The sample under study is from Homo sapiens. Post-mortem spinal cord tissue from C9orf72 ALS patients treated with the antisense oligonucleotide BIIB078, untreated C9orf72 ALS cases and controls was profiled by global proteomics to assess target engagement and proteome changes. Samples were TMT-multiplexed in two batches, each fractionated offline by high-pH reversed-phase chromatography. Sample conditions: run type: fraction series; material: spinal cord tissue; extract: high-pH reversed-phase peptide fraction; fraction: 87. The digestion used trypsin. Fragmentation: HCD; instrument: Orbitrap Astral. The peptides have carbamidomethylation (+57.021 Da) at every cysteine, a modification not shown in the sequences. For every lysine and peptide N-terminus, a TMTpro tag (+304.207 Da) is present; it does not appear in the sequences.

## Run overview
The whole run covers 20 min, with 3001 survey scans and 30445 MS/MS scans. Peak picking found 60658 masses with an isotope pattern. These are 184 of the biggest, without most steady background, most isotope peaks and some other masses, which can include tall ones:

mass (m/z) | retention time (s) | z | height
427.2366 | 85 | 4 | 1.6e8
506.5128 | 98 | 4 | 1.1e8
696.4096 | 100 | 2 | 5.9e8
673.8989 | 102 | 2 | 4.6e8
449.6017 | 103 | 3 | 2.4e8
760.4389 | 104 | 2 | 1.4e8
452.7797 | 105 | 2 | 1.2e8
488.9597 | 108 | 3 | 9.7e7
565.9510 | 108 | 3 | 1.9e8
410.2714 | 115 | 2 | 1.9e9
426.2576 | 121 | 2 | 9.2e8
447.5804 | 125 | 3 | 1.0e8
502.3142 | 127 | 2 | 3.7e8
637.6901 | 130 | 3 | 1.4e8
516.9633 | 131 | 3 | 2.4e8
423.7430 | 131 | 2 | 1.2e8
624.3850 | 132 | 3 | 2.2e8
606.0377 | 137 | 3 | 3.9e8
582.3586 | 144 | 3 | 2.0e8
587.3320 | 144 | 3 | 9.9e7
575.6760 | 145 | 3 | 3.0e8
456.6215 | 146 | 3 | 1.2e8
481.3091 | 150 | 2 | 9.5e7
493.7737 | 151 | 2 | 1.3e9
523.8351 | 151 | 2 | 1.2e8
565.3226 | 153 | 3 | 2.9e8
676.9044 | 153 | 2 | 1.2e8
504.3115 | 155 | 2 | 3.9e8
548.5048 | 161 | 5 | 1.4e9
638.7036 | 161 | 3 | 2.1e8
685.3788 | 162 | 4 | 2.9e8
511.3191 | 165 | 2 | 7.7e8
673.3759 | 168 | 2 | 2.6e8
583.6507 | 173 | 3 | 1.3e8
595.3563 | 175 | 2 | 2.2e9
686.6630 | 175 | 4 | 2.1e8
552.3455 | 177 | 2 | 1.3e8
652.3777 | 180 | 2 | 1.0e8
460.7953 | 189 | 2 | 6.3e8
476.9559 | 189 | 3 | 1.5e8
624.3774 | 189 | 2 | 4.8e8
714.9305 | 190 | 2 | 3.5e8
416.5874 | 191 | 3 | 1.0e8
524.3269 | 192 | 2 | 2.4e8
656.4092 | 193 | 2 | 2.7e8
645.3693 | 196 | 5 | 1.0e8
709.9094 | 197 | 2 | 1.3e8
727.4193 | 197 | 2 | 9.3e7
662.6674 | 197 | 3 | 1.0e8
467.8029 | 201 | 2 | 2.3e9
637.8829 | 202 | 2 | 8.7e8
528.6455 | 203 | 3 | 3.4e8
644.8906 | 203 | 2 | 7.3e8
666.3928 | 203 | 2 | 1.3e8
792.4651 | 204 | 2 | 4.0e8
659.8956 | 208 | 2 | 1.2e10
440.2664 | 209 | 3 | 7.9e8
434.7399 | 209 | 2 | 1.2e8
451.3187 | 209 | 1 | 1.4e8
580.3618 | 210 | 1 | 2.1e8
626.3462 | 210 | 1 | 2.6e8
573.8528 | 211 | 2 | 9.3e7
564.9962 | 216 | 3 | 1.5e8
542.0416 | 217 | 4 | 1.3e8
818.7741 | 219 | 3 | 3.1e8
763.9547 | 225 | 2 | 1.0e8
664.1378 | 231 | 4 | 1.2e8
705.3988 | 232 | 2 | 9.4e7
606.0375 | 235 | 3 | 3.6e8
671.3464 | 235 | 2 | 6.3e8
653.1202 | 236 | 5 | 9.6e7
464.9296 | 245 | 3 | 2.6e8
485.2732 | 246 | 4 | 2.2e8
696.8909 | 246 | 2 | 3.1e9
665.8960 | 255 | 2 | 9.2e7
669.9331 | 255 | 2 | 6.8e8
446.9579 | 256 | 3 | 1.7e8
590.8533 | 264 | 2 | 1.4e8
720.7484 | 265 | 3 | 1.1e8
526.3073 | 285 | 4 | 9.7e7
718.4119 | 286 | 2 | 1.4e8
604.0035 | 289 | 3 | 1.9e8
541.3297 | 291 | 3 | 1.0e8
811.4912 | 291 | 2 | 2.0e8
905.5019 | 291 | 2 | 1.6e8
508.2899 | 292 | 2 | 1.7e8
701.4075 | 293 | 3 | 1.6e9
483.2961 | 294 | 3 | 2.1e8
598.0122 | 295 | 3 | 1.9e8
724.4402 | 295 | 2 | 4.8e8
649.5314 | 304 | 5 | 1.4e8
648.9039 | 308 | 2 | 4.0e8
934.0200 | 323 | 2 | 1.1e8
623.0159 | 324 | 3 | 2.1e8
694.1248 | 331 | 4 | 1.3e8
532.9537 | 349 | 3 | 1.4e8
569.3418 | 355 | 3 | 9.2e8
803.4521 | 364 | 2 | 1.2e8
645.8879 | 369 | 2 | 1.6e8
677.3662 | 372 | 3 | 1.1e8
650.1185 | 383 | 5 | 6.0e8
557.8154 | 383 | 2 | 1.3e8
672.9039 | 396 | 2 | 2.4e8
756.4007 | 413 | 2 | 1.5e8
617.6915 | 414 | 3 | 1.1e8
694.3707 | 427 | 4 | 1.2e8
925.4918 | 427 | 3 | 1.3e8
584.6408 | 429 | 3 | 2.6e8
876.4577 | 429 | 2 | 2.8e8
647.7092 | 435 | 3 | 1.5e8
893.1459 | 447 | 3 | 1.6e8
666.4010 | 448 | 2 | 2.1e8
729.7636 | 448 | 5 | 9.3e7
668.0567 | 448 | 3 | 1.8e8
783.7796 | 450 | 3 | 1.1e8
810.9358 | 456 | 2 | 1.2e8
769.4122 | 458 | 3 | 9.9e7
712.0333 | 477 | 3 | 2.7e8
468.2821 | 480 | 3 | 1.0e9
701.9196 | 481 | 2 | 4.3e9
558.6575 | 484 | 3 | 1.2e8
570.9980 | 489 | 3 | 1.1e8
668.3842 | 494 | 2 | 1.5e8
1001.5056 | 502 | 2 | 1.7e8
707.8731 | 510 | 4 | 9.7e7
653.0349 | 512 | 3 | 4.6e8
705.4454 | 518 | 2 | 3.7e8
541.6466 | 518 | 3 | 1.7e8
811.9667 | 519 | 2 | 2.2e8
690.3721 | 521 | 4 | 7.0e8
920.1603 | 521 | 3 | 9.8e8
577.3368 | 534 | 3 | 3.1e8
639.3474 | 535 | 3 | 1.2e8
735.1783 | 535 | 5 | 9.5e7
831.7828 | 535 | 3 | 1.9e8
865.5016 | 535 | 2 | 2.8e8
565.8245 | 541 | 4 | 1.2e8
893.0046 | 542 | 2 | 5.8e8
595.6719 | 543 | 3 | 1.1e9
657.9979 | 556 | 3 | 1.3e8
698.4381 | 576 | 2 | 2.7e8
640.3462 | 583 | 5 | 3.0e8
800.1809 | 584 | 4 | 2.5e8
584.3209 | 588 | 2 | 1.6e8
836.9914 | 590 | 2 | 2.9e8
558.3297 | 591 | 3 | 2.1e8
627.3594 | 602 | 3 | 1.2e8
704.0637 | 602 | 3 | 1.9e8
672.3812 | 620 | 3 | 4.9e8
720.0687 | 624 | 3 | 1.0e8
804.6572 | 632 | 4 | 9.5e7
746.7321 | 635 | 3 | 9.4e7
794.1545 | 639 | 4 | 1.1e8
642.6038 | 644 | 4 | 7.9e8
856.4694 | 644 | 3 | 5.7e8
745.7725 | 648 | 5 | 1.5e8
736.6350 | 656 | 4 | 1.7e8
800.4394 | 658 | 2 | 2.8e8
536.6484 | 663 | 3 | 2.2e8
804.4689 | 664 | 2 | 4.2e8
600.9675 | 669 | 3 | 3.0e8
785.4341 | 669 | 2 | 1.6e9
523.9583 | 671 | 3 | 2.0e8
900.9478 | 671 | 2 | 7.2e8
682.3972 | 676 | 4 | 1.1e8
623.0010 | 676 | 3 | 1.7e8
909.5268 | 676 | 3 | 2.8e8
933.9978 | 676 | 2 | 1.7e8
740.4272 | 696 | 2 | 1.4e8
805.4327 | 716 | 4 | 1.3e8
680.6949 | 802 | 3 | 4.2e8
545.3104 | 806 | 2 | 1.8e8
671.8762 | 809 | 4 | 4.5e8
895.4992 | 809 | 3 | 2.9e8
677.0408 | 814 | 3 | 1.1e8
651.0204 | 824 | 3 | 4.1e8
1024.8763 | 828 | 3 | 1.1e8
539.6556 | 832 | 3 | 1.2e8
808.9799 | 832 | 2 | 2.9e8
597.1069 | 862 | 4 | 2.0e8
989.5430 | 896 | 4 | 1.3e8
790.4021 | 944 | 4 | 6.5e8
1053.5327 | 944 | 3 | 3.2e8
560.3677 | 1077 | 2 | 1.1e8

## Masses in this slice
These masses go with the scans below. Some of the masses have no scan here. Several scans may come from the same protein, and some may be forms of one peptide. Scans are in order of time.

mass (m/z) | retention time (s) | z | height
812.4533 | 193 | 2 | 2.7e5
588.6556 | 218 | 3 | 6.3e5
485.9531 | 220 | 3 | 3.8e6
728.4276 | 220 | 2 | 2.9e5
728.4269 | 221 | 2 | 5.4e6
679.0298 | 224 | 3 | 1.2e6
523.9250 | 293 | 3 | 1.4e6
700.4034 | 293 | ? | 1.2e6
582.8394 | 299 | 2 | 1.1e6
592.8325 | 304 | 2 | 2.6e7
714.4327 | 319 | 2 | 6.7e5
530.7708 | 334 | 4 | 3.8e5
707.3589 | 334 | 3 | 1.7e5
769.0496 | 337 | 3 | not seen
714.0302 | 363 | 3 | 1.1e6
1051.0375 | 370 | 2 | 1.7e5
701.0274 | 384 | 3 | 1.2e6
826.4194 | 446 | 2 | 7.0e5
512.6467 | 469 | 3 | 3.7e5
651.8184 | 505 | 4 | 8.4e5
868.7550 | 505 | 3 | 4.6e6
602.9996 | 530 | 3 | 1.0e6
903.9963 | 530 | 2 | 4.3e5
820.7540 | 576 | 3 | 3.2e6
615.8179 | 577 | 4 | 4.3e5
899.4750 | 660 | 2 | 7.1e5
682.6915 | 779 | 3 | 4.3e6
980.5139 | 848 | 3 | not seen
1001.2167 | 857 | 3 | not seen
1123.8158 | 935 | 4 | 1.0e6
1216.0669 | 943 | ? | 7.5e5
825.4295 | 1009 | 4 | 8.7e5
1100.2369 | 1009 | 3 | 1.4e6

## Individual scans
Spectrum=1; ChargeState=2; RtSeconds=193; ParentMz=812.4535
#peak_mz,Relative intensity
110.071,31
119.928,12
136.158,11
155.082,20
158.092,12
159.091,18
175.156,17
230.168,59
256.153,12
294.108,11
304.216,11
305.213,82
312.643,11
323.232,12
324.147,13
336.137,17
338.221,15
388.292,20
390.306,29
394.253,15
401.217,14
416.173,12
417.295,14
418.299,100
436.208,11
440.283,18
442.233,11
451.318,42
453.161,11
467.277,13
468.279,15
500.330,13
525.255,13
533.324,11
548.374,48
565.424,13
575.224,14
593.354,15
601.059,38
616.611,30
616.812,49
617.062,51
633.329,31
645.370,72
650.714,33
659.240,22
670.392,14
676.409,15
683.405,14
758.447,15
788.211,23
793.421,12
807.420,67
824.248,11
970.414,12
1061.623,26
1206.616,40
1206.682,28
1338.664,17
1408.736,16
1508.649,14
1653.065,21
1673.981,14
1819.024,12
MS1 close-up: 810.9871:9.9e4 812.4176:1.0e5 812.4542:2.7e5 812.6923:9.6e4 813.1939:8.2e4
Plausible peptides:
* IPCNSAEPK - strong, 90%
Protein: Chromosome alignment-maintaining phosphoprotein 1 (CHAMP1, Q96JM3)
Fragment assignments: 305.21 is tag ion; 390.31 is a1; 418.30 is b1; 451.32 is y1; 548.37 is y2; 1206.62 is y8

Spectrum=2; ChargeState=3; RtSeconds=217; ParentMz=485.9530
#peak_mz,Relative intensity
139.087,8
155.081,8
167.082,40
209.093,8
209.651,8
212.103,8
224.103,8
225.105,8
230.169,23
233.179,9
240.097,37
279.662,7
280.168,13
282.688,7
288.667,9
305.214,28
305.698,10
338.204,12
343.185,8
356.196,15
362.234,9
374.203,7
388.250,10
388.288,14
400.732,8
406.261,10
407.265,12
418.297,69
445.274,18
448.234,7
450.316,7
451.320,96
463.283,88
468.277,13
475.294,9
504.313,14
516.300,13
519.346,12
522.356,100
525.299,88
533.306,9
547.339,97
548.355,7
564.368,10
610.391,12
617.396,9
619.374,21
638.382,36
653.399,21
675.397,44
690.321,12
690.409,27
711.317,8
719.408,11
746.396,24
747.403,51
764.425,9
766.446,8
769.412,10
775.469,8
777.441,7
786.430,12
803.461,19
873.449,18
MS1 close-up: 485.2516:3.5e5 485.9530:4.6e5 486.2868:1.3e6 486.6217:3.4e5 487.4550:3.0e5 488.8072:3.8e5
Plausible peptides:
* LEQQMAK - very strong, 99%
Protein: Coronin-1C (CORO1C, Q9ULV4)
Fragment assignments: 305.21 is tag ion; 418.30 is b1; 451.32 is y1; 519.35 is a2; 522.36 is y2; 547.34 is b2; 653.40 is y3; 675.40 is b3; 764.43 is y4-NH3; 786.43 is b4-NH3; 803.46 is b4

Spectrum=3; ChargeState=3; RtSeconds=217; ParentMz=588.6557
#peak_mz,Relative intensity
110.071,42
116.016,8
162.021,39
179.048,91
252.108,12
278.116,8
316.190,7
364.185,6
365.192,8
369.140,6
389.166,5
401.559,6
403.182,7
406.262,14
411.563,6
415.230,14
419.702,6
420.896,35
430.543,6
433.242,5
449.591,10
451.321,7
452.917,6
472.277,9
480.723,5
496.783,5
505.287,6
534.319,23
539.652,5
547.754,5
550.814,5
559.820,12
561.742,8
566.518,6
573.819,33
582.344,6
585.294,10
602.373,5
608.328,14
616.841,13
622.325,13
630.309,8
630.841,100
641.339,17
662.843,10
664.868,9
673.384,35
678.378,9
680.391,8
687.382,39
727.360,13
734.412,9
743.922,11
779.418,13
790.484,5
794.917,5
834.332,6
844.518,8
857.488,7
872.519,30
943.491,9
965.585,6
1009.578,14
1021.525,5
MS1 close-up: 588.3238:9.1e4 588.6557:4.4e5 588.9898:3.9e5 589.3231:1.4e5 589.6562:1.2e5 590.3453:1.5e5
Plausible peptides:
* TQPLQHHNLLVC - very strong, 99%
Protein: HLA class II histocompatibility antigen, DRB1 beta chain (HLA-DRB1, P01911) (or a close relative)
Fragment assignments: 110.07 is immonium H; 179.05 is y1; 252.11 is internal-HN; 278.12 is y2; 365.19 is internal-HNL; 389.17 is internal-HHN; 403.18 is internal-QHH; 406.26 is b1; 496.78 is b6-NH3²⁺; 505.29 is b6²⁺; 534.32 is b2; 573.82 is b7²⁺; 622.33 is b8-NH3²⁺; 630.84 is b8²⁺; 678.38 is b9-H2O²⁺; 687.38 is b9²⁺; 727.36 is internal-PLQHHN; 743.92 is b10²⁺; 844.52 is a5; 872.52 is b5; 1009.58 is b6

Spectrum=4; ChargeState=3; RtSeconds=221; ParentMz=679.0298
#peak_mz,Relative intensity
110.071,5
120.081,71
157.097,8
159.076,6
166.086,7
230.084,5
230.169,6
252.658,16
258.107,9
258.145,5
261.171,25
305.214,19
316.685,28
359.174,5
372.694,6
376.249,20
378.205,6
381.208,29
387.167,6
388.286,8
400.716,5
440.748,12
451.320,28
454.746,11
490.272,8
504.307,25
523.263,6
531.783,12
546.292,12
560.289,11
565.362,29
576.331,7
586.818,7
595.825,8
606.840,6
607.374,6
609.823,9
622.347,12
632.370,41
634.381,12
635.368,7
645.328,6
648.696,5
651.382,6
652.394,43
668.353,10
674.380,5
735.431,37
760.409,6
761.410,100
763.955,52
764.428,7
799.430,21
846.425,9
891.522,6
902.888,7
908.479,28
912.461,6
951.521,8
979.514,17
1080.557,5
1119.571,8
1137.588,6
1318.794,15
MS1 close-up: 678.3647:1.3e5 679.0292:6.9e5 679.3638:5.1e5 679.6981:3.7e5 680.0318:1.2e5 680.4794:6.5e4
Plausible peptides:
* AQQEFATGVM(ox)SNK - very strong, 99%
Protein: Secretory carrier-associated membrane protein 1 (SCAMP1, O15126)
Fragment assignments: 120.08 is immonium F; 157.10 is internal-GV; 159.08 is internal-TG; 258.11 is internal-QE; 258.15 is internal-TGV; 305.21 is tag ion; 376.25 is b1; 440.75 is y5-H2O²⁺; 451.32 is y1; 504.31 is b2; 565.36 is y2; 632.37 is b3; 634.38 is y3-H2O; 635.37 is y3-NH3; 652.39 is y3; 735.43 is y4-CH4SO; 761.41 is b4; 799.43 is y4; 891.52 is y6-CH4SO; 908.48 is b5; 951.52 is a6; 979.51 is b6; 1080.56 is b7; 1119.57 is b8-H2O; 1137.59 is b8

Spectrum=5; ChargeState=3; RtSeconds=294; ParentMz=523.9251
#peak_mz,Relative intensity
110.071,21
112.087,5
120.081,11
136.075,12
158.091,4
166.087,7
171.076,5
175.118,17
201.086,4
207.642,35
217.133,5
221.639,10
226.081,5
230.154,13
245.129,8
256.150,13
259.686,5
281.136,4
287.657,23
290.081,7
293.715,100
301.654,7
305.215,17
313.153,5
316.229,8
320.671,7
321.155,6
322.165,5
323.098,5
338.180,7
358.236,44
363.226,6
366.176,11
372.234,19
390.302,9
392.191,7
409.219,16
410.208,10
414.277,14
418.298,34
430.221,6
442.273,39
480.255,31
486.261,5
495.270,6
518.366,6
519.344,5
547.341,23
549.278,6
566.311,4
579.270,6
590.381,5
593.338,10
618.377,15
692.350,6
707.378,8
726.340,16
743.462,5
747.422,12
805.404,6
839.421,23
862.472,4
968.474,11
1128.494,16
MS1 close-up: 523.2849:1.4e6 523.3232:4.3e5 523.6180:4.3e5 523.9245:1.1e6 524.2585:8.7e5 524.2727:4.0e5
Plausible peptides:
* HCELCRPFF - very strong, 99%
Protein: Laminin subunit beta-2 (LAMB2, P55268)
Fragment assignments: 110.07 is immonium H; 112.09 is immonium R-NH3; 120.08 is immonium F; 166.09 is y1; 221.64 is b1²⁺; 301.65 is b2²⁺; 305.22 is tag ion; 313.15 is y2; 366.18 is b3²⁺; 410.21 is y3; 414.28 is a1; 430.22 is internal-LCR; 442.27 is b1; 549.28 is y4-NH3; 566.31 is y4; 726.34 is y5; 839.42 is y6; 968.47 is y7; 1128.49 is y8

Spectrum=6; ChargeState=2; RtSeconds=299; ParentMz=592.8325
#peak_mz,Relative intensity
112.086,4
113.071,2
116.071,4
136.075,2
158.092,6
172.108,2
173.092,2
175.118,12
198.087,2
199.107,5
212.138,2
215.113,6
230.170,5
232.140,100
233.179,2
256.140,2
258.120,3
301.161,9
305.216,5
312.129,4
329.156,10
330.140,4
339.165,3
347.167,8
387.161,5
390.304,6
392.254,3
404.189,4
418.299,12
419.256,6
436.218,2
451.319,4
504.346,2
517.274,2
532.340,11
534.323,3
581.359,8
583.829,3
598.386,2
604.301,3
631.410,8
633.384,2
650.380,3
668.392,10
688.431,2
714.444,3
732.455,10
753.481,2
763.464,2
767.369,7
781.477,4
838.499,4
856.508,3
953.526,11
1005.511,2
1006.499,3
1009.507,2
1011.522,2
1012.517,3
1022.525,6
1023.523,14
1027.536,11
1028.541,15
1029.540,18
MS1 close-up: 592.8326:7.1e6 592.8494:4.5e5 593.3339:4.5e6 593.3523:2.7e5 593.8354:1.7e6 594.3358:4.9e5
Plausible peptides:
* LYSGSPTR - strong, 95%
Protein: GATOR2 complex protein WDR59 (WDR59, Q6PJI9)
Fragment assignments: 112.09 is immonium R-NH3; 136.08 is immonium Y; 158.09 is y1-NH3; 175.12 is y1; 305.22 is tag ion; 390.30 is a1; 418.30 is b1; 517.27 is y5; 581.36 is b2; 583.83 is precursor-H2O²⁺; 604.30 is y6; 650.38 is b3-H2O; 668.39 is b3; 767.37 is y7

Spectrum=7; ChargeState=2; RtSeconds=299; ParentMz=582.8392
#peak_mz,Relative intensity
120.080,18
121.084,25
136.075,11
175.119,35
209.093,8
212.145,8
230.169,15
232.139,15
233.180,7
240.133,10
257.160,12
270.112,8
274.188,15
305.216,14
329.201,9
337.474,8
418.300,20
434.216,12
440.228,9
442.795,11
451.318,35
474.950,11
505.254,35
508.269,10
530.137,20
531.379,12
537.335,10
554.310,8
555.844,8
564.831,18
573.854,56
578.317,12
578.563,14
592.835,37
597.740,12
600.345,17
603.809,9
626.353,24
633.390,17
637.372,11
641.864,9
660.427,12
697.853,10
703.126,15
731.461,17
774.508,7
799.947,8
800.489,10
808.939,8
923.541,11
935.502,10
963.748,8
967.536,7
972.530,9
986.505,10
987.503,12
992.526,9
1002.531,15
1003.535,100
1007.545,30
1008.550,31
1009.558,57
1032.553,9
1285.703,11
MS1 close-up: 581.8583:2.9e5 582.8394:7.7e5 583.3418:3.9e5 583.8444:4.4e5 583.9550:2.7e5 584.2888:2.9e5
Plausible peptides:
* LLEACVR - very strong, 99%
Protein: Glutamine--tRNA ligase (QARS1, P47897)
Fragment assignments: 175.12 is y1; 257.16 is y2-NH3; 274.19 is y2; 305.22 is tag ion; 418.30 is b1; 434.22 is y3; 505.25 is y4; 531.38 is b2; 660.43 is b3; 731.46 is b4

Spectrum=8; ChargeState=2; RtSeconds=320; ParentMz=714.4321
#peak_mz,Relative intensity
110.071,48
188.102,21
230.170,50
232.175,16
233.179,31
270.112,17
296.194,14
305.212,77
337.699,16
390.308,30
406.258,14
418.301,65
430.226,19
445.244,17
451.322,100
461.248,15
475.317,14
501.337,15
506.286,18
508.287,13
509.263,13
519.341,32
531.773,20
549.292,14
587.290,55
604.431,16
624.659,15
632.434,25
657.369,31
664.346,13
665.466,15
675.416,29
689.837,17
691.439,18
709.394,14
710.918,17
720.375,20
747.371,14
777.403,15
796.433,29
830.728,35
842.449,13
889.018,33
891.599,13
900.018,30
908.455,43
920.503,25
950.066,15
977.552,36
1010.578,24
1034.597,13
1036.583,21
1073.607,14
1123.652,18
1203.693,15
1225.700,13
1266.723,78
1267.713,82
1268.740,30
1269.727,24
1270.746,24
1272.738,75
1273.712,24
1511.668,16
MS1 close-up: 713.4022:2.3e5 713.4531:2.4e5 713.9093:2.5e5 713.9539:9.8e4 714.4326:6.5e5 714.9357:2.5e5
Plausible peptides:
* LTLSEEK - weak, 60%
* LTLTEDK - very weak, 35%
Another sequence also explains some of the peaks.
Protein: ATP-binding cassette sub-family D member 2 (ABCD2, Q9UBJ2), if the peptide is right
Fragment assignments (top candidate): 390.31 is a1; 418.30 is b1; 451.32 is y1; 501.34 is b2-H2O; 519.34 is b2; 604.43 is a3; 632.43 is b3; 709.39 is y3; 796.43 is y4; 977.55 is b6; 1010.58 is y6

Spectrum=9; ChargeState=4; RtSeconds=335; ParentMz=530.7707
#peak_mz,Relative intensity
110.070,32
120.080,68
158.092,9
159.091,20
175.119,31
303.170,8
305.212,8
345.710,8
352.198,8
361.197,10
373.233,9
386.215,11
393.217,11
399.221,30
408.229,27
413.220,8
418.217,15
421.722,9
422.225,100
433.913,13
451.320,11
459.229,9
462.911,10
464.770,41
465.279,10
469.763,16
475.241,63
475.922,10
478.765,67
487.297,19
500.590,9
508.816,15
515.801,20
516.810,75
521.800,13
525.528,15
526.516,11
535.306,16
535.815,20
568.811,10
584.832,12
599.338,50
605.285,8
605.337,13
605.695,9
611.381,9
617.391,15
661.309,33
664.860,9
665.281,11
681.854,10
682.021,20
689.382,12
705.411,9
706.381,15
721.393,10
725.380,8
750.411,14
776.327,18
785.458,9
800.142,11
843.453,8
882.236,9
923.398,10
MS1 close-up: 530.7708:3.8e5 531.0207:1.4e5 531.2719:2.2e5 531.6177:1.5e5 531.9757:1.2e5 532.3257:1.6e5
Plausible peptides:
* YHTHLLQFDGEGGWR - very strong, 99%
Protein: ATP-binding cassette sub-family D member 2 (ABCD2, Q9UBJ2)
Fragment assignments: 110.07 is immonium H; 120.08 is immonium F; 158.09 is y1-NH3; 159.09 is immonium W; 175.12 is y1; 303.17 is b2²⁺; 305.21 is tag ion; 352.20 is internal-THL; 361.20 is y2; 413.22 is b4-H2O²⁺; 418.22 is y3; 422.23 is b4²⁺; 465.28 is internal-THLL; 469.76 is b5-H2O²⁺; 475.24 is y4; 478.77 is b5²⁺; 526.52 is precursor-NH3⁴⁺; 535.31 is b6²⁺; 599.34 is b7²⁺; 605.34 is b2; 661.31 is y6; 706.38 is b3; 721.39 is b9-H2O²⁺; 776.33 is y7; 843.45 is b4; 923.40 is y8

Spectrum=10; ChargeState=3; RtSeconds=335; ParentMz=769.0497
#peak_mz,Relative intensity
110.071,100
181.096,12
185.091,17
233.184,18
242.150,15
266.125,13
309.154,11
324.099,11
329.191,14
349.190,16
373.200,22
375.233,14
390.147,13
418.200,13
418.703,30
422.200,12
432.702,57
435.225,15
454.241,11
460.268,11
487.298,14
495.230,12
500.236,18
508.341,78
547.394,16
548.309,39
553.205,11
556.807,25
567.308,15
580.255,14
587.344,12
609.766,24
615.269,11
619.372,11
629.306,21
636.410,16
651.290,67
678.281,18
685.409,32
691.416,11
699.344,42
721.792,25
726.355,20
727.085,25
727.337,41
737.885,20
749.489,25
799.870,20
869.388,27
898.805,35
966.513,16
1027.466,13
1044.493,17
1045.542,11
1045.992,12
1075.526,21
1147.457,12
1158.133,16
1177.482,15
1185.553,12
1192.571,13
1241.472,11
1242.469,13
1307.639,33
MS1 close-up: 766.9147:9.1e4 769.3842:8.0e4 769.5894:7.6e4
Plausible peptides:
* FDCHYCRDPLQGK picked at isotope +1 - weak, 60%
* FDCHYCRDPLQ(deam)GK - very weak, 30%
The 1 Da shift has two readings: isotope or deamidation.
Protein: Four and a half LIM domains protein 1 (FHL1, Q13642)
Fragment assignments (top candidate): 110.07 is immonium H; 432.70 is b4²⁺; 508.34 is y2; 567.31 is b2; 619.37 is y3-NH3; 636.41 is y3; 699.34 is a3; 727.34 is b3; 749.49 is y4; 1027.47 is b5

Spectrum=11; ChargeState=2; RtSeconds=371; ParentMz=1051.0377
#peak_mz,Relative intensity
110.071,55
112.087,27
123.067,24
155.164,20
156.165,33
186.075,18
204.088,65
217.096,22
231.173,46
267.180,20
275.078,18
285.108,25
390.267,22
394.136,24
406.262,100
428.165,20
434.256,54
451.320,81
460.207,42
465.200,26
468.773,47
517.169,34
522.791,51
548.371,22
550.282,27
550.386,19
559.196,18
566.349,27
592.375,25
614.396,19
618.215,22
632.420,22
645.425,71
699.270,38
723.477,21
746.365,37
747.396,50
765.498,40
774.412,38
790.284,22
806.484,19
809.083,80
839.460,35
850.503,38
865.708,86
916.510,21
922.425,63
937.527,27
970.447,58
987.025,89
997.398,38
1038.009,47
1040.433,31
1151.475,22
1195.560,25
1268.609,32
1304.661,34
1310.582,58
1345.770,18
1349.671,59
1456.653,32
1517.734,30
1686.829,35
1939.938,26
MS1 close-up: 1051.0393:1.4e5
Plausible peptides:
* TPSCGDICNFPPK - very strong, 99%
Protein: C4b-binding protein alpha chain (C4BPA, P04003)
Fragment assignments: 406.26 is b1; 451.32 is y1; 548.37 is y2; 645.43 is y3; 922.43 is b6; 1456.65 is b10

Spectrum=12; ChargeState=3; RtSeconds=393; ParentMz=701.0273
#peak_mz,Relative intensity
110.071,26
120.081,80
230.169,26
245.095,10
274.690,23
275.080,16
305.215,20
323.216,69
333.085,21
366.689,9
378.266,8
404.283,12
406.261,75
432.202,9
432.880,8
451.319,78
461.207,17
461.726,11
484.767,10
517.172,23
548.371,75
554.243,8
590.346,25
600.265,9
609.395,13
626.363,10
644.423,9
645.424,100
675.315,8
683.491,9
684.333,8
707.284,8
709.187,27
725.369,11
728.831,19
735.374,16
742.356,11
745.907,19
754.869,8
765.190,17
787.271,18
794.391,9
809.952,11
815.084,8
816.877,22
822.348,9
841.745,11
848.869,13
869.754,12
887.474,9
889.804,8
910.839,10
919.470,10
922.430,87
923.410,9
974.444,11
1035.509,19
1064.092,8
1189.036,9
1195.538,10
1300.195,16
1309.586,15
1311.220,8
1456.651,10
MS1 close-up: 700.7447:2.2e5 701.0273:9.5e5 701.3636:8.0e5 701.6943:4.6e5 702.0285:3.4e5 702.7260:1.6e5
The same neutral mass as scan 11, at another charge and at about the same time. Recurring here: scan 11's b1, b6, b10, y1, y2 and y3.
Plausible peptides:
* TPSCGDICNFPPK - very strong, 99%
Protein: C4b-binding protein alpha chain (C4BPA, P04003)
Fragment assignments: 120.08 is immonium F; 274.69 is y2²⁺; 275.08 is internal-CN; 305.22 is tag ion; 323.22 is y3²⁺; 333.09 is internal-CGD; 378.27 is a1; 406.26 is b1; 451.32 is y1; 517.17 is internal-PSCGD; 548.37 is y2; 590.35 is b3; 645.42 is y3; 922.43 is b6; 1035.51 is b7; 1195.54 is b8; 1309.59 is b9; 1456.65 is b10

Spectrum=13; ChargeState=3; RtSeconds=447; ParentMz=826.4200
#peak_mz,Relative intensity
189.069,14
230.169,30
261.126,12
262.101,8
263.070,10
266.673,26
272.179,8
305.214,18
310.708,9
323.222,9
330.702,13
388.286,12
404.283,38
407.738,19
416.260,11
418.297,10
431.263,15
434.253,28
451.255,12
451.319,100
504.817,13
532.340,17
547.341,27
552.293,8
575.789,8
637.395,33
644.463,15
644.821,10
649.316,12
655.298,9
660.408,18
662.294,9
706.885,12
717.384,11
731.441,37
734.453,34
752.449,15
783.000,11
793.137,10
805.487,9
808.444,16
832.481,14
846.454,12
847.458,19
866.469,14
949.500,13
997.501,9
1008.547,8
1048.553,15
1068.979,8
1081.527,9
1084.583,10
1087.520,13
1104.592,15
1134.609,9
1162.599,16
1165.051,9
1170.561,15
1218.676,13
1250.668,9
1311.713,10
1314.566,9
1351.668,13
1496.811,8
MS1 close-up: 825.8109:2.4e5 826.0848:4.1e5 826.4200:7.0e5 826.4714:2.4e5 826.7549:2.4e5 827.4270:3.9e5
Plausible peptides:
* VQQATSENM(ox)GLMDNWK picked at isotope +1 - strong, 90%
* VQQATSENMGLM(ox)DNWK picked at isotope +1 - very weak, 10%
The doubt is over which residue is modified.
Protein: CAP-Gly domain-containing linker protein 2 (CLIP2, Q9UDT6)
Fragment assignments (top candidate): 305.21 is tag ion; 404.28 is b1; 451.32 is y1; 532.34 is b2; 575.79 is y7-NH3²⁺; 637.40 is y2; 649.32 is y8-NH3²⁺; 660.41 is b3; 731.44 is b4; 832.48 is b5; 866.47 is y4; 997.50 is y5; 1048.55 is b7; 1134.61 is a8; 1162.60 is b8

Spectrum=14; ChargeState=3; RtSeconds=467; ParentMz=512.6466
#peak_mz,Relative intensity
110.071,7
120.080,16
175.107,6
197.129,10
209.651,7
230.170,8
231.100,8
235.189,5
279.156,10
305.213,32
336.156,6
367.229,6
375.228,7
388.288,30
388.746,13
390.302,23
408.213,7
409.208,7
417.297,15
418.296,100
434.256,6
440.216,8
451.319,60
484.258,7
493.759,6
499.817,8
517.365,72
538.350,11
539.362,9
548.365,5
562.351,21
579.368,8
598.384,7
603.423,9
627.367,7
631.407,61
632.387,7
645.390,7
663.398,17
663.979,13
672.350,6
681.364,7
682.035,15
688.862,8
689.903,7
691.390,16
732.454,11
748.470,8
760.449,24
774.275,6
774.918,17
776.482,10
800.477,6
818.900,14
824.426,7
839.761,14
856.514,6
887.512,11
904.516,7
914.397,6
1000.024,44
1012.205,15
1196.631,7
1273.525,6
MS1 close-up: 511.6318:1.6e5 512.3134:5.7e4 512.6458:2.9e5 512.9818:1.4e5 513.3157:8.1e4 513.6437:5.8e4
Plausible peptides:
* LVNELTE(-h2o)K - moderate, 65%
* LVNELT(-h2o)EK - very weak, 25%
The doubt is over which residue is modified.
Protein: Kinectin (KTN1, Q86UP2)
Fragment assignments (top candidate): 305.21 is tag ion; 388.75 is y4²⁺; 390.30 is a1; 418.30 is b1; 451.32 is y1; 517.37 is b2; 562.35 is y2; 631.41 is b3; 645.39 is y3-H2O; 663.40 is y3; 732.45 is a4; 760.45 is b4; 776.48 is y4; 856.51 is b5-NH3; 887.51 is y5-H2O

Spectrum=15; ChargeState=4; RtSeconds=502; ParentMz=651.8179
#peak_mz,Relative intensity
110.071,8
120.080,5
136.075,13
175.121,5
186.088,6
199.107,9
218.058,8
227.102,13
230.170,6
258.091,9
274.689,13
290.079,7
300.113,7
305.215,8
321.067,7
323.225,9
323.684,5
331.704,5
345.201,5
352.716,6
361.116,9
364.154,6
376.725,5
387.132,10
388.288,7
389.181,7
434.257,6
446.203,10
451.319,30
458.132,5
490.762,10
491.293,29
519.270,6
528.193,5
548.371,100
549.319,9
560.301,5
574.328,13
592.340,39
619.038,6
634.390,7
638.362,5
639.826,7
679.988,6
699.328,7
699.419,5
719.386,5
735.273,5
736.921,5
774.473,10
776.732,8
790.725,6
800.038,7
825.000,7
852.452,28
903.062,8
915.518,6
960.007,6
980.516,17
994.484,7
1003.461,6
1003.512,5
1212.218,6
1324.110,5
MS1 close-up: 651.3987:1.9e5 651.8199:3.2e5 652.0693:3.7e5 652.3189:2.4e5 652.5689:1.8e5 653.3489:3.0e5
Plausible peptides:
* WTPYQGCEALCCPEPK - very strong, 99%
Protein: C4b-binding protein alpha chain (C4BPA, P04003)
Fragment assignments: 136.08 is immonium Y; 186.09 is internal-QG; 199.11 is internal-TP; 218.06 is internal-GC; 227.10 is internal-PE; 258.09 is internal-CP; 274.69 is y2²⁺; 290.08 is internal-CE; 305.22 is tag ion; 321.07 is internal-CC; 361.12 is internal-CEA; 387.13 is internal-CPE; 389.18 is internal-PYQ; 446.20 is internal-PYQG; 451.32 is y1; 491.29 is b1; 548.37 is y2; 574.33 is b2-H2O; 592.34 is b2; 639.83 is y8²⁺; 735.27 is internal-PYQGCE; 774.47 is y4; 852.45 is b4; 980.52 is b5

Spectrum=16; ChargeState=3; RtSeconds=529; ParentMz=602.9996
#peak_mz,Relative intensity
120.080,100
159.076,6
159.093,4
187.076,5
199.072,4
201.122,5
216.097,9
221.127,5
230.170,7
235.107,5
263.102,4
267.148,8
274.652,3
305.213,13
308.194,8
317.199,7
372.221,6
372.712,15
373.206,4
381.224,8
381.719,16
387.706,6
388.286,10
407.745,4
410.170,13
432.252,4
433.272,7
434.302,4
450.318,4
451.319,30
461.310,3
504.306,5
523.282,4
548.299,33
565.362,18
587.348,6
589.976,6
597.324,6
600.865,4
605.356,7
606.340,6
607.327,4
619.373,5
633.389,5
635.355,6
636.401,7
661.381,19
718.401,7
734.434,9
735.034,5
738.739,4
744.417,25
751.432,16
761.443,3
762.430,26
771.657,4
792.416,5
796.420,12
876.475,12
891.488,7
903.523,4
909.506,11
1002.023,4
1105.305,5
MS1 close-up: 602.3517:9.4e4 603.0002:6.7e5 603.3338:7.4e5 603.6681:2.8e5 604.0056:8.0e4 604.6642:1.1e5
Plausible peptides:
* QDITFFDANK - very strong, 99%
Protein: Mitochondrial potassium channel ATP-binding subunit (ABCB8, Q9NUT2)
Fragment assignments: 120.08 is immonium F; 235.11 is internal-FD-CO; 263.10 is internal-FD; 305.21 is tag ion; 410.17 is internal-FFD; 433.27 is b1; 451.32 is y1; 523.28 is y6²⁺; 548.30 is b2; 565.36 is y2; 597.32 is precursor-NH3³⁺; 619.37 is y3-NH3; 633.39 is a3; 636.40 is y3; 661.38 is b3; 734.43 is a4; 744.42 is b4-H2O; 751.43 is y4; 762.43 is b4; 891.49 is b5-H2O; 909.51 is b5

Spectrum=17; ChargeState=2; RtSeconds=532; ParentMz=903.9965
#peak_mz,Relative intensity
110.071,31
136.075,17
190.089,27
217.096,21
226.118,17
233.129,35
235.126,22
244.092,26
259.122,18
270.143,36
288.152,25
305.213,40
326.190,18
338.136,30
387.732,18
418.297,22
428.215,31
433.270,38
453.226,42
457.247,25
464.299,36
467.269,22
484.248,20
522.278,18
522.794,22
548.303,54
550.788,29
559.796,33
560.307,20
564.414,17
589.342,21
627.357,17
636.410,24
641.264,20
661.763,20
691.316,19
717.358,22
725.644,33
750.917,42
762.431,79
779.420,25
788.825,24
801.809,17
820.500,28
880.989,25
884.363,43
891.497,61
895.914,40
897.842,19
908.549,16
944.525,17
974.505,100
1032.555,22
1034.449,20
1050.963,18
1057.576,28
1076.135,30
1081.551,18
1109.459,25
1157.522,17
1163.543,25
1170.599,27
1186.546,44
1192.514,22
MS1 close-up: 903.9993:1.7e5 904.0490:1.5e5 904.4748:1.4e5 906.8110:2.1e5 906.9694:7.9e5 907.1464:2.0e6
Same neutral mass as scan 16, at another charge and at about the same time. The peaks in common include scan 16's b1, b2, b4 and y3.
Plausible peptides:
* QDITFFDANK - strong, 90%
Protein: Mitochondrial potassium channel ATP-binding subunit (ABCB8, Q9NUT2)
Fragment assignments: 305.21 is tag ion; 433.27 is b1; 548.30 is b2; 636.41 is y3; 762.43 is b4; 891.50 is b5-H2O

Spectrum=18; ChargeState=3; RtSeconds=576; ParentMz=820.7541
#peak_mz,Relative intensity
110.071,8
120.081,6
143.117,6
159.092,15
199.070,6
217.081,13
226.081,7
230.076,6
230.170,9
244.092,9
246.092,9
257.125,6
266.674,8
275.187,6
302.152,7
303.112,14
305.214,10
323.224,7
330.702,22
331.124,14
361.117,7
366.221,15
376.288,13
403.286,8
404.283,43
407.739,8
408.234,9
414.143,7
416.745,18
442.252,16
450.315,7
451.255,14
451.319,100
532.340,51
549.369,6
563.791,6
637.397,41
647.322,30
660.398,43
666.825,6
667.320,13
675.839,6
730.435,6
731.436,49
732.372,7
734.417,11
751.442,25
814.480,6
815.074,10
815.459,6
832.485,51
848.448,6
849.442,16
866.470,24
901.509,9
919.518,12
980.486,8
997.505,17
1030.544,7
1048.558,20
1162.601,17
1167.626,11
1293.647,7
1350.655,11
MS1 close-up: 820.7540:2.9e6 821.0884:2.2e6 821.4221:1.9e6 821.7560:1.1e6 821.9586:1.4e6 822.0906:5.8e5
Plausible peptides:
* VQQATSENMGLMDNWK - very strong, 99%
Protein: CAP-Gly domain-containing linker protein 2 (CLIP2, Q9UDT6)
Fragment assignments: 159.09 is immonium W; 199.07 is internal-SE-H2O; 217.08 is internal-SE; 226.08 is internal-EN-H2O; 230.08 is internal-DN; 244.09 is internal-EN; 246.09 is internal-NM; 257.13 is internal-QQ; 302.15 is internal-MGL; 303.11 is internal-NMG; 305.21 is tag ion; 331.12 is internal-SEN; 361.12 is internal-MDN; 376.29 is a1; 404.28 is b1; 451.32 is y1; 532.34 is b2; 637.40 is y2; 660.40 is b3; 731.44 is b4; 734.42 is y3-NH3; 751.44 is y3; 814.48 is b5-H2O; 815.07 is precursor-NH3³⁺; 815.46 is b5-NH3; 832.49 is b5; 848.45 is y4-H2O; 849.44 is y4-NH3; 866.47 is y4; 901.51 is b6-H2O; 919.52 is b6; 980.49 is y5-NH3; 997.51 is y5; 1030.54 is b7-H2O; 1048.56 is b7; 1162.60 is b8; 1167.63 is y7; 1293.65 is b9; 1350.66 is b10

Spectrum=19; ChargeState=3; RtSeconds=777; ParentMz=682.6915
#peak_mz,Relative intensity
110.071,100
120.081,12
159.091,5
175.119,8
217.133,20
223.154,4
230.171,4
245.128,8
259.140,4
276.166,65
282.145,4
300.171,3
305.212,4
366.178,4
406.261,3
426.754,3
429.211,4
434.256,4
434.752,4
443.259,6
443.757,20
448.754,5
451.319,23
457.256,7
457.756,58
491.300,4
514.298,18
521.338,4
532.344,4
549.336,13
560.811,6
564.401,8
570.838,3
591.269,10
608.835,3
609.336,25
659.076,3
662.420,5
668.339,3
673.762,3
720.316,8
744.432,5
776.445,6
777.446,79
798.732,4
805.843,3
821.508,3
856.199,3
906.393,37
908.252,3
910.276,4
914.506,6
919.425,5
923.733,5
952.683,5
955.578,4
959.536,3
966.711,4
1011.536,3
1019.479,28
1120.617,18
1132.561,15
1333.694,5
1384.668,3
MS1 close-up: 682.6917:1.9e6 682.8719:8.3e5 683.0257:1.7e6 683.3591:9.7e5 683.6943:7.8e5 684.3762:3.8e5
Plausible peptides:
* PFLDHLIWEAEDTR - very strong, 99%
Protein: Laminin subunit beta-2 (LAMB2, P55268)
Fragment assignments: 110.07 is immonium H; 120.08 is immonium F; 159.09 is immonium W; 175.12 is y1; 259.14 is y2-NH3; 276.17 is y2; 300.17 is internal-IW; 305.21 is tag ion; 366.18 is internal-LDH; 429.21 is internal-IWE; 448.75 is b5-H2O²⁺; 457.76 is b5²⁺; 514.30 is b6²⁺; 521.34 is a2; 549.34 is b2; 570.84 is b7²⁺; 591.27 is y5; 662.42 is b3; 720.32 is y6; 777.45 is b4; 906.39 is y7; 914.51 is b5; 1019.48 is y8; 1132.56 is y9

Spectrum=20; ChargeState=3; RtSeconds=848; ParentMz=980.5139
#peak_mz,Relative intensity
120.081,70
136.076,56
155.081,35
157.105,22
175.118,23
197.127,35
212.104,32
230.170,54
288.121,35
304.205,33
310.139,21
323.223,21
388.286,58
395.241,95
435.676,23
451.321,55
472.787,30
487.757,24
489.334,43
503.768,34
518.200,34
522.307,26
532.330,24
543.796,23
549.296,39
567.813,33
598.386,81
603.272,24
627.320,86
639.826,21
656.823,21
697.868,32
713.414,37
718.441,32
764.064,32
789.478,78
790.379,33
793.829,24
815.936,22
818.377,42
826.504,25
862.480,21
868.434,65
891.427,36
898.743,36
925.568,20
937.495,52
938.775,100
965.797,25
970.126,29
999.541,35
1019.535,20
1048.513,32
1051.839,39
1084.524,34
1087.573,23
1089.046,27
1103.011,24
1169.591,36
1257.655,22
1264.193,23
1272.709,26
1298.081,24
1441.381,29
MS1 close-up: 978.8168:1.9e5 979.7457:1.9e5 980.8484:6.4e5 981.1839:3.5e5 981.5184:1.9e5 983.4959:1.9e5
Plausible peptides:
* ALTQACGYSEAETLTNVLDFK - strong, 90%
Protein: Disco-interacting protein 2 homolog A (DIP2A, Q14689)
Fragment assignments: 120.08 is immonium F; 136.08 is immonium Y; 288.12 is internal-SEA; 451.32 is y1; 489.33 is b2; 598.39 is y2; 713.41 is y3; 718.44 is b4; 789.48 is b5; 826.50 is y4; 925.57 is y5; 1169.59 is b8

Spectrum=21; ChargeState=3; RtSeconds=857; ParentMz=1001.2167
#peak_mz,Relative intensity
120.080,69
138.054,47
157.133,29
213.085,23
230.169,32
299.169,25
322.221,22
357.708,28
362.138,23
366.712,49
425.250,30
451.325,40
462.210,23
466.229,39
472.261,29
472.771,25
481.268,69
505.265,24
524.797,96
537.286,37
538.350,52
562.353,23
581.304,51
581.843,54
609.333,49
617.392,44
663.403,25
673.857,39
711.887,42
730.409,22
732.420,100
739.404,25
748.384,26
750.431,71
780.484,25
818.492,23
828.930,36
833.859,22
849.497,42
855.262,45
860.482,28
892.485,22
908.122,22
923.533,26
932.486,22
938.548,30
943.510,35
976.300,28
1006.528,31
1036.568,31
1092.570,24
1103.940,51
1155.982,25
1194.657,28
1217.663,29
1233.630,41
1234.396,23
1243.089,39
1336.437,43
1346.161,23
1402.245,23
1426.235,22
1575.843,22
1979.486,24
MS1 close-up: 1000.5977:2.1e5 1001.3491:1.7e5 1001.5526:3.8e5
Plausible peptides:
* EVTALTSQTEMLRAQ(deam)VSALESK - weak, 50%
* EVTALTSQ(deam)TEMLRAQVSALESK - very weak, 5%
Protein: CAP-Gly domain-containing linker protein 2 (CLIP2, Q9UDT6), if the peptide is right
Fragment assignments (top candidate): 451.33 is y1; 538.35 is y2; 780.48 is y4; 818.49 is b5; 938.55 is y6; 1092.57 is y17²⁺; 1217.66 is b9-H2O

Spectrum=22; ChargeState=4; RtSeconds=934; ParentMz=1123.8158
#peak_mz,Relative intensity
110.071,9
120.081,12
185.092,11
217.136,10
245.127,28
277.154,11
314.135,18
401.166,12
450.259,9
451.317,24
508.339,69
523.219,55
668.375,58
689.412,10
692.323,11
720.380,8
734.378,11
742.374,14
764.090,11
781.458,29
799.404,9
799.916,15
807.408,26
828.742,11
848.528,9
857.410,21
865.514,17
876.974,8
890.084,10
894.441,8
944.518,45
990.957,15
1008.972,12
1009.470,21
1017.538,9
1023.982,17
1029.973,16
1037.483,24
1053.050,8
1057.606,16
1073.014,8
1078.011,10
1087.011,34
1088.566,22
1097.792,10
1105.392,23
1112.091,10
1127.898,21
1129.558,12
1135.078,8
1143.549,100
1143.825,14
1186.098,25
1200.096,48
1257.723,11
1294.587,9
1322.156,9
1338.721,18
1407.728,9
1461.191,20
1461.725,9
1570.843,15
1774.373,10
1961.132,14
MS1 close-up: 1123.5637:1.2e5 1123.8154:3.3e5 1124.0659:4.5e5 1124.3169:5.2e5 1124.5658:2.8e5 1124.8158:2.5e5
Plausible peptides:
* NMQEPIALHEMDTSN(deam)GVLLPFYDPDTSIIYLCGK picked at isotope +1 - strong, 90%
Protein: Coronin-1C (CORO1C, Q9ULV4)
Fragment assignments: 110.07 is immonium H; 120.08 is immonium F; 245.13 is internal-PF; 277.15 is internal-IY; 314.14 is internal-PDT; 401.17 is internal-PDTS; 451.32 is y1; 508.34 is y2; 523.22 is internal-PFYD; 668.38 is y3; 734.38 is b10²⁺; 781.46 is y4; 799.92 is b11²⁺; 807.41 is b4; 857.41 is b12²⁺; 944.52 is y5; 1008.97 is b15²⁺; 1009.47 is b15²⁺ 13C; 1017.54 is b6; 1037.48 is b16²⁺; 1057.61 is y6; 1078.01 is b17-H2O²⁺; 1087.01 is b17²⁺; 1088.57 is b7; 1143.55 is b18²⁺; 1200.10 is b19²⁺; 1257.72 is y8; 1322.16 is b21²⁺; 1338.72 is b9; 1461.19 is b23²⁺; 1570.84 is y11; 1774.37 is b29²⁺

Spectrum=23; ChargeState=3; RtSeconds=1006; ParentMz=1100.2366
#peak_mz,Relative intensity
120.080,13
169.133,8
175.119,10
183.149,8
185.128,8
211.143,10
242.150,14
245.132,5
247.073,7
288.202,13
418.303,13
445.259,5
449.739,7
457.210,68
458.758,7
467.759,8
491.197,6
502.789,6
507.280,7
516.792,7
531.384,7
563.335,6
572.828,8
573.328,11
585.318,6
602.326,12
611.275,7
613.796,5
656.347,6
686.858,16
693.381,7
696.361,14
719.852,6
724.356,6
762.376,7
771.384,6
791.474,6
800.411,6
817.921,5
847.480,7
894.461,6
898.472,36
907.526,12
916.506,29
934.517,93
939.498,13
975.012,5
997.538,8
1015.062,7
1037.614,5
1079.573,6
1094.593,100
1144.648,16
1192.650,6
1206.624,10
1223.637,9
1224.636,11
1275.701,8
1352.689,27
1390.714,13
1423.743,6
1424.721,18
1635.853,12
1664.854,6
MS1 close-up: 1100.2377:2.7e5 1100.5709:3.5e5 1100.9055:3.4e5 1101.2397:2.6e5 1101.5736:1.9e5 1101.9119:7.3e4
Plausible peptides:
* LLGSDGSPLMDMLQLAEEPVPQAGQELR - very strong, 99%
Protein: Nicotinate phosphoribosyltransferase (NAPRT, Q6XQN6)
Fragment assignments: 175.12 is y1; 183.15 is internal-PL-CO; 185.13 is internal-LA; 211.14 is internal-PL; 242.15 is internal-LQ; 245.13 is internal-LM; 247.07 is internal-MD; 288.20 is y2; 418.30 is b1; 449.74 is y8²⁺; 457.21 is internal-PLMD; 491.20 is internal-LMDM; 531.38 is b2; 602.33 is y5; 611.28 is internal-PQAGQE; 656.35 is y6-NH3; 847.48 is b6; 898.47 is y8; 916.51 is b7-H2O; 934.52 is b7; 997.54 is y9; 1094.59 is y10; 1144.65 is b9; 1206.62 is y11-NH3; 1223.64 is y11; 1224.64 is y11 13C; 1275.70 is b10; 1352.69 is y12; 1390.71 is b11; 1423.74 is y13; 1664.85 is y15

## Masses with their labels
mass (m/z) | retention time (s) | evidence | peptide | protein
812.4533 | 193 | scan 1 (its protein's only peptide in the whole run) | IPCNSAEPK | CHAMP1 (rests on one peptide)
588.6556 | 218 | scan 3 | TQPLQHHNLLVC | HLA-DRB1 (or a close relative)
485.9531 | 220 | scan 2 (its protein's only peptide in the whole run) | LEQQMAK | CORO1C (rests on one peptide)
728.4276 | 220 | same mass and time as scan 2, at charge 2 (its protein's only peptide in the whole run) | LEQQMAK | CORO1C (rests on one peptide)
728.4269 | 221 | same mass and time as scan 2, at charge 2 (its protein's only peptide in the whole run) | LEQQMAK | CORO1C (rests on one peptide)
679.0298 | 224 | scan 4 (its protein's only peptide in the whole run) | AQQEFATGVM(ox)SNK | SCAMP1 (rests on one peptide)
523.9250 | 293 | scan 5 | HCELCRPFF | LAMB2
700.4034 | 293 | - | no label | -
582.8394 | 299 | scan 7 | LLEACVR | QARS1
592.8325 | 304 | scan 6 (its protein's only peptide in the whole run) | LYSGSPTR | WDR59 (rests on one peptide)
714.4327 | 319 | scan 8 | LTLSEEK (uncertain) | ABCD2, if the peptide is right
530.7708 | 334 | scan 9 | YHTHLLQFDGEGGWR | ABCD2
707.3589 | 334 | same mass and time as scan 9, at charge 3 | YHTHLLQFDGEGGWR | ABCD2
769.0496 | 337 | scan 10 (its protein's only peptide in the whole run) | FDCHYCRDPLQGK picked at isotope +1 (uncertain) | FHL1 (rests on one peptide)
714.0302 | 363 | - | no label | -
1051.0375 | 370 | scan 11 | TPSCGDICNFPPK | C4BPA
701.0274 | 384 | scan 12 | TPSCGDICNFPPK | C4BPA
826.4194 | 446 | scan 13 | VQQATSENM(ox)GLMDNWK picked at isotope +1 (site uncertain) | CLIP2
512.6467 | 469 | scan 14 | LVNELTE(-h2o)K (site uncertain) | KTN1
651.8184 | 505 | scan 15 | WTPYQGCEALCCPEPK | C4BPA
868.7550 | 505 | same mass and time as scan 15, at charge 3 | WTPYQGCEALCCPEPK | C4BPA
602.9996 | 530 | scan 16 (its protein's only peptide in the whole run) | QDITFFDANK | ABCB8 (rests on one peptide)
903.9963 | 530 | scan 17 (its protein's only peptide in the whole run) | QDITFFDANK | ABCB8 (rests on one peptide)
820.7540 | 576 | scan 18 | VQQATSENMGLMDNWK | CLIP2
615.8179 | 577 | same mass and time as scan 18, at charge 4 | VQQATSENMGLMDNWK | CLIP2
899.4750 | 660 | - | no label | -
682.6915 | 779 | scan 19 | PFLDHLIWEAEDTR | LAMB2
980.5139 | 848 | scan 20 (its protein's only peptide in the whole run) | ALTQACGYSEAETLTNVLDFK | DIP2A (rests on one peptide)
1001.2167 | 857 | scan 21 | EVTALTSQTEMLRAQ(deam)VSALESK (uncertain) | CLIP2, if the peptide is right
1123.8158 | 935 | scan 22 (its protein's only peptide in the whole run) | NMQEPIALHEMDTSN(deam)GVLLPFYDPDTSIIYLCGK picked at isotope +1 | CORO1C (rests on one peptide)
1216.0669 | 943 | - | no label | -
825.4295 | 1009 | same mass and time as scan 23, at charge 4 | LLGSDGSPLMDMLQLAEEPVPQAGQELR | NAPRT
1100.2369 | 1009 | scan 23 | LLGSDGSPLMDMLQLAEEPVPQAGQELR | NAPRT

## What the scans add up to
- Scans 2 and 22: 2 peptides of Coronin-1C (CORO1C, Q9ULV4). These scans cover residues 252-285 and 465-471 of its 474 residues.
- Scans 5 and 19: 2 peptides of Laminin subunit beta-2 (LAMB2, P55268). These scans cover residues 385-393 and 562-575 of its 1798 residues.
- Scans 11, 12 and 15: 2 peptides of C4b-binding protein alpha chain (C4BPA, P04003). These scans cover residues 354-369 and 419-431 of its 597 residues.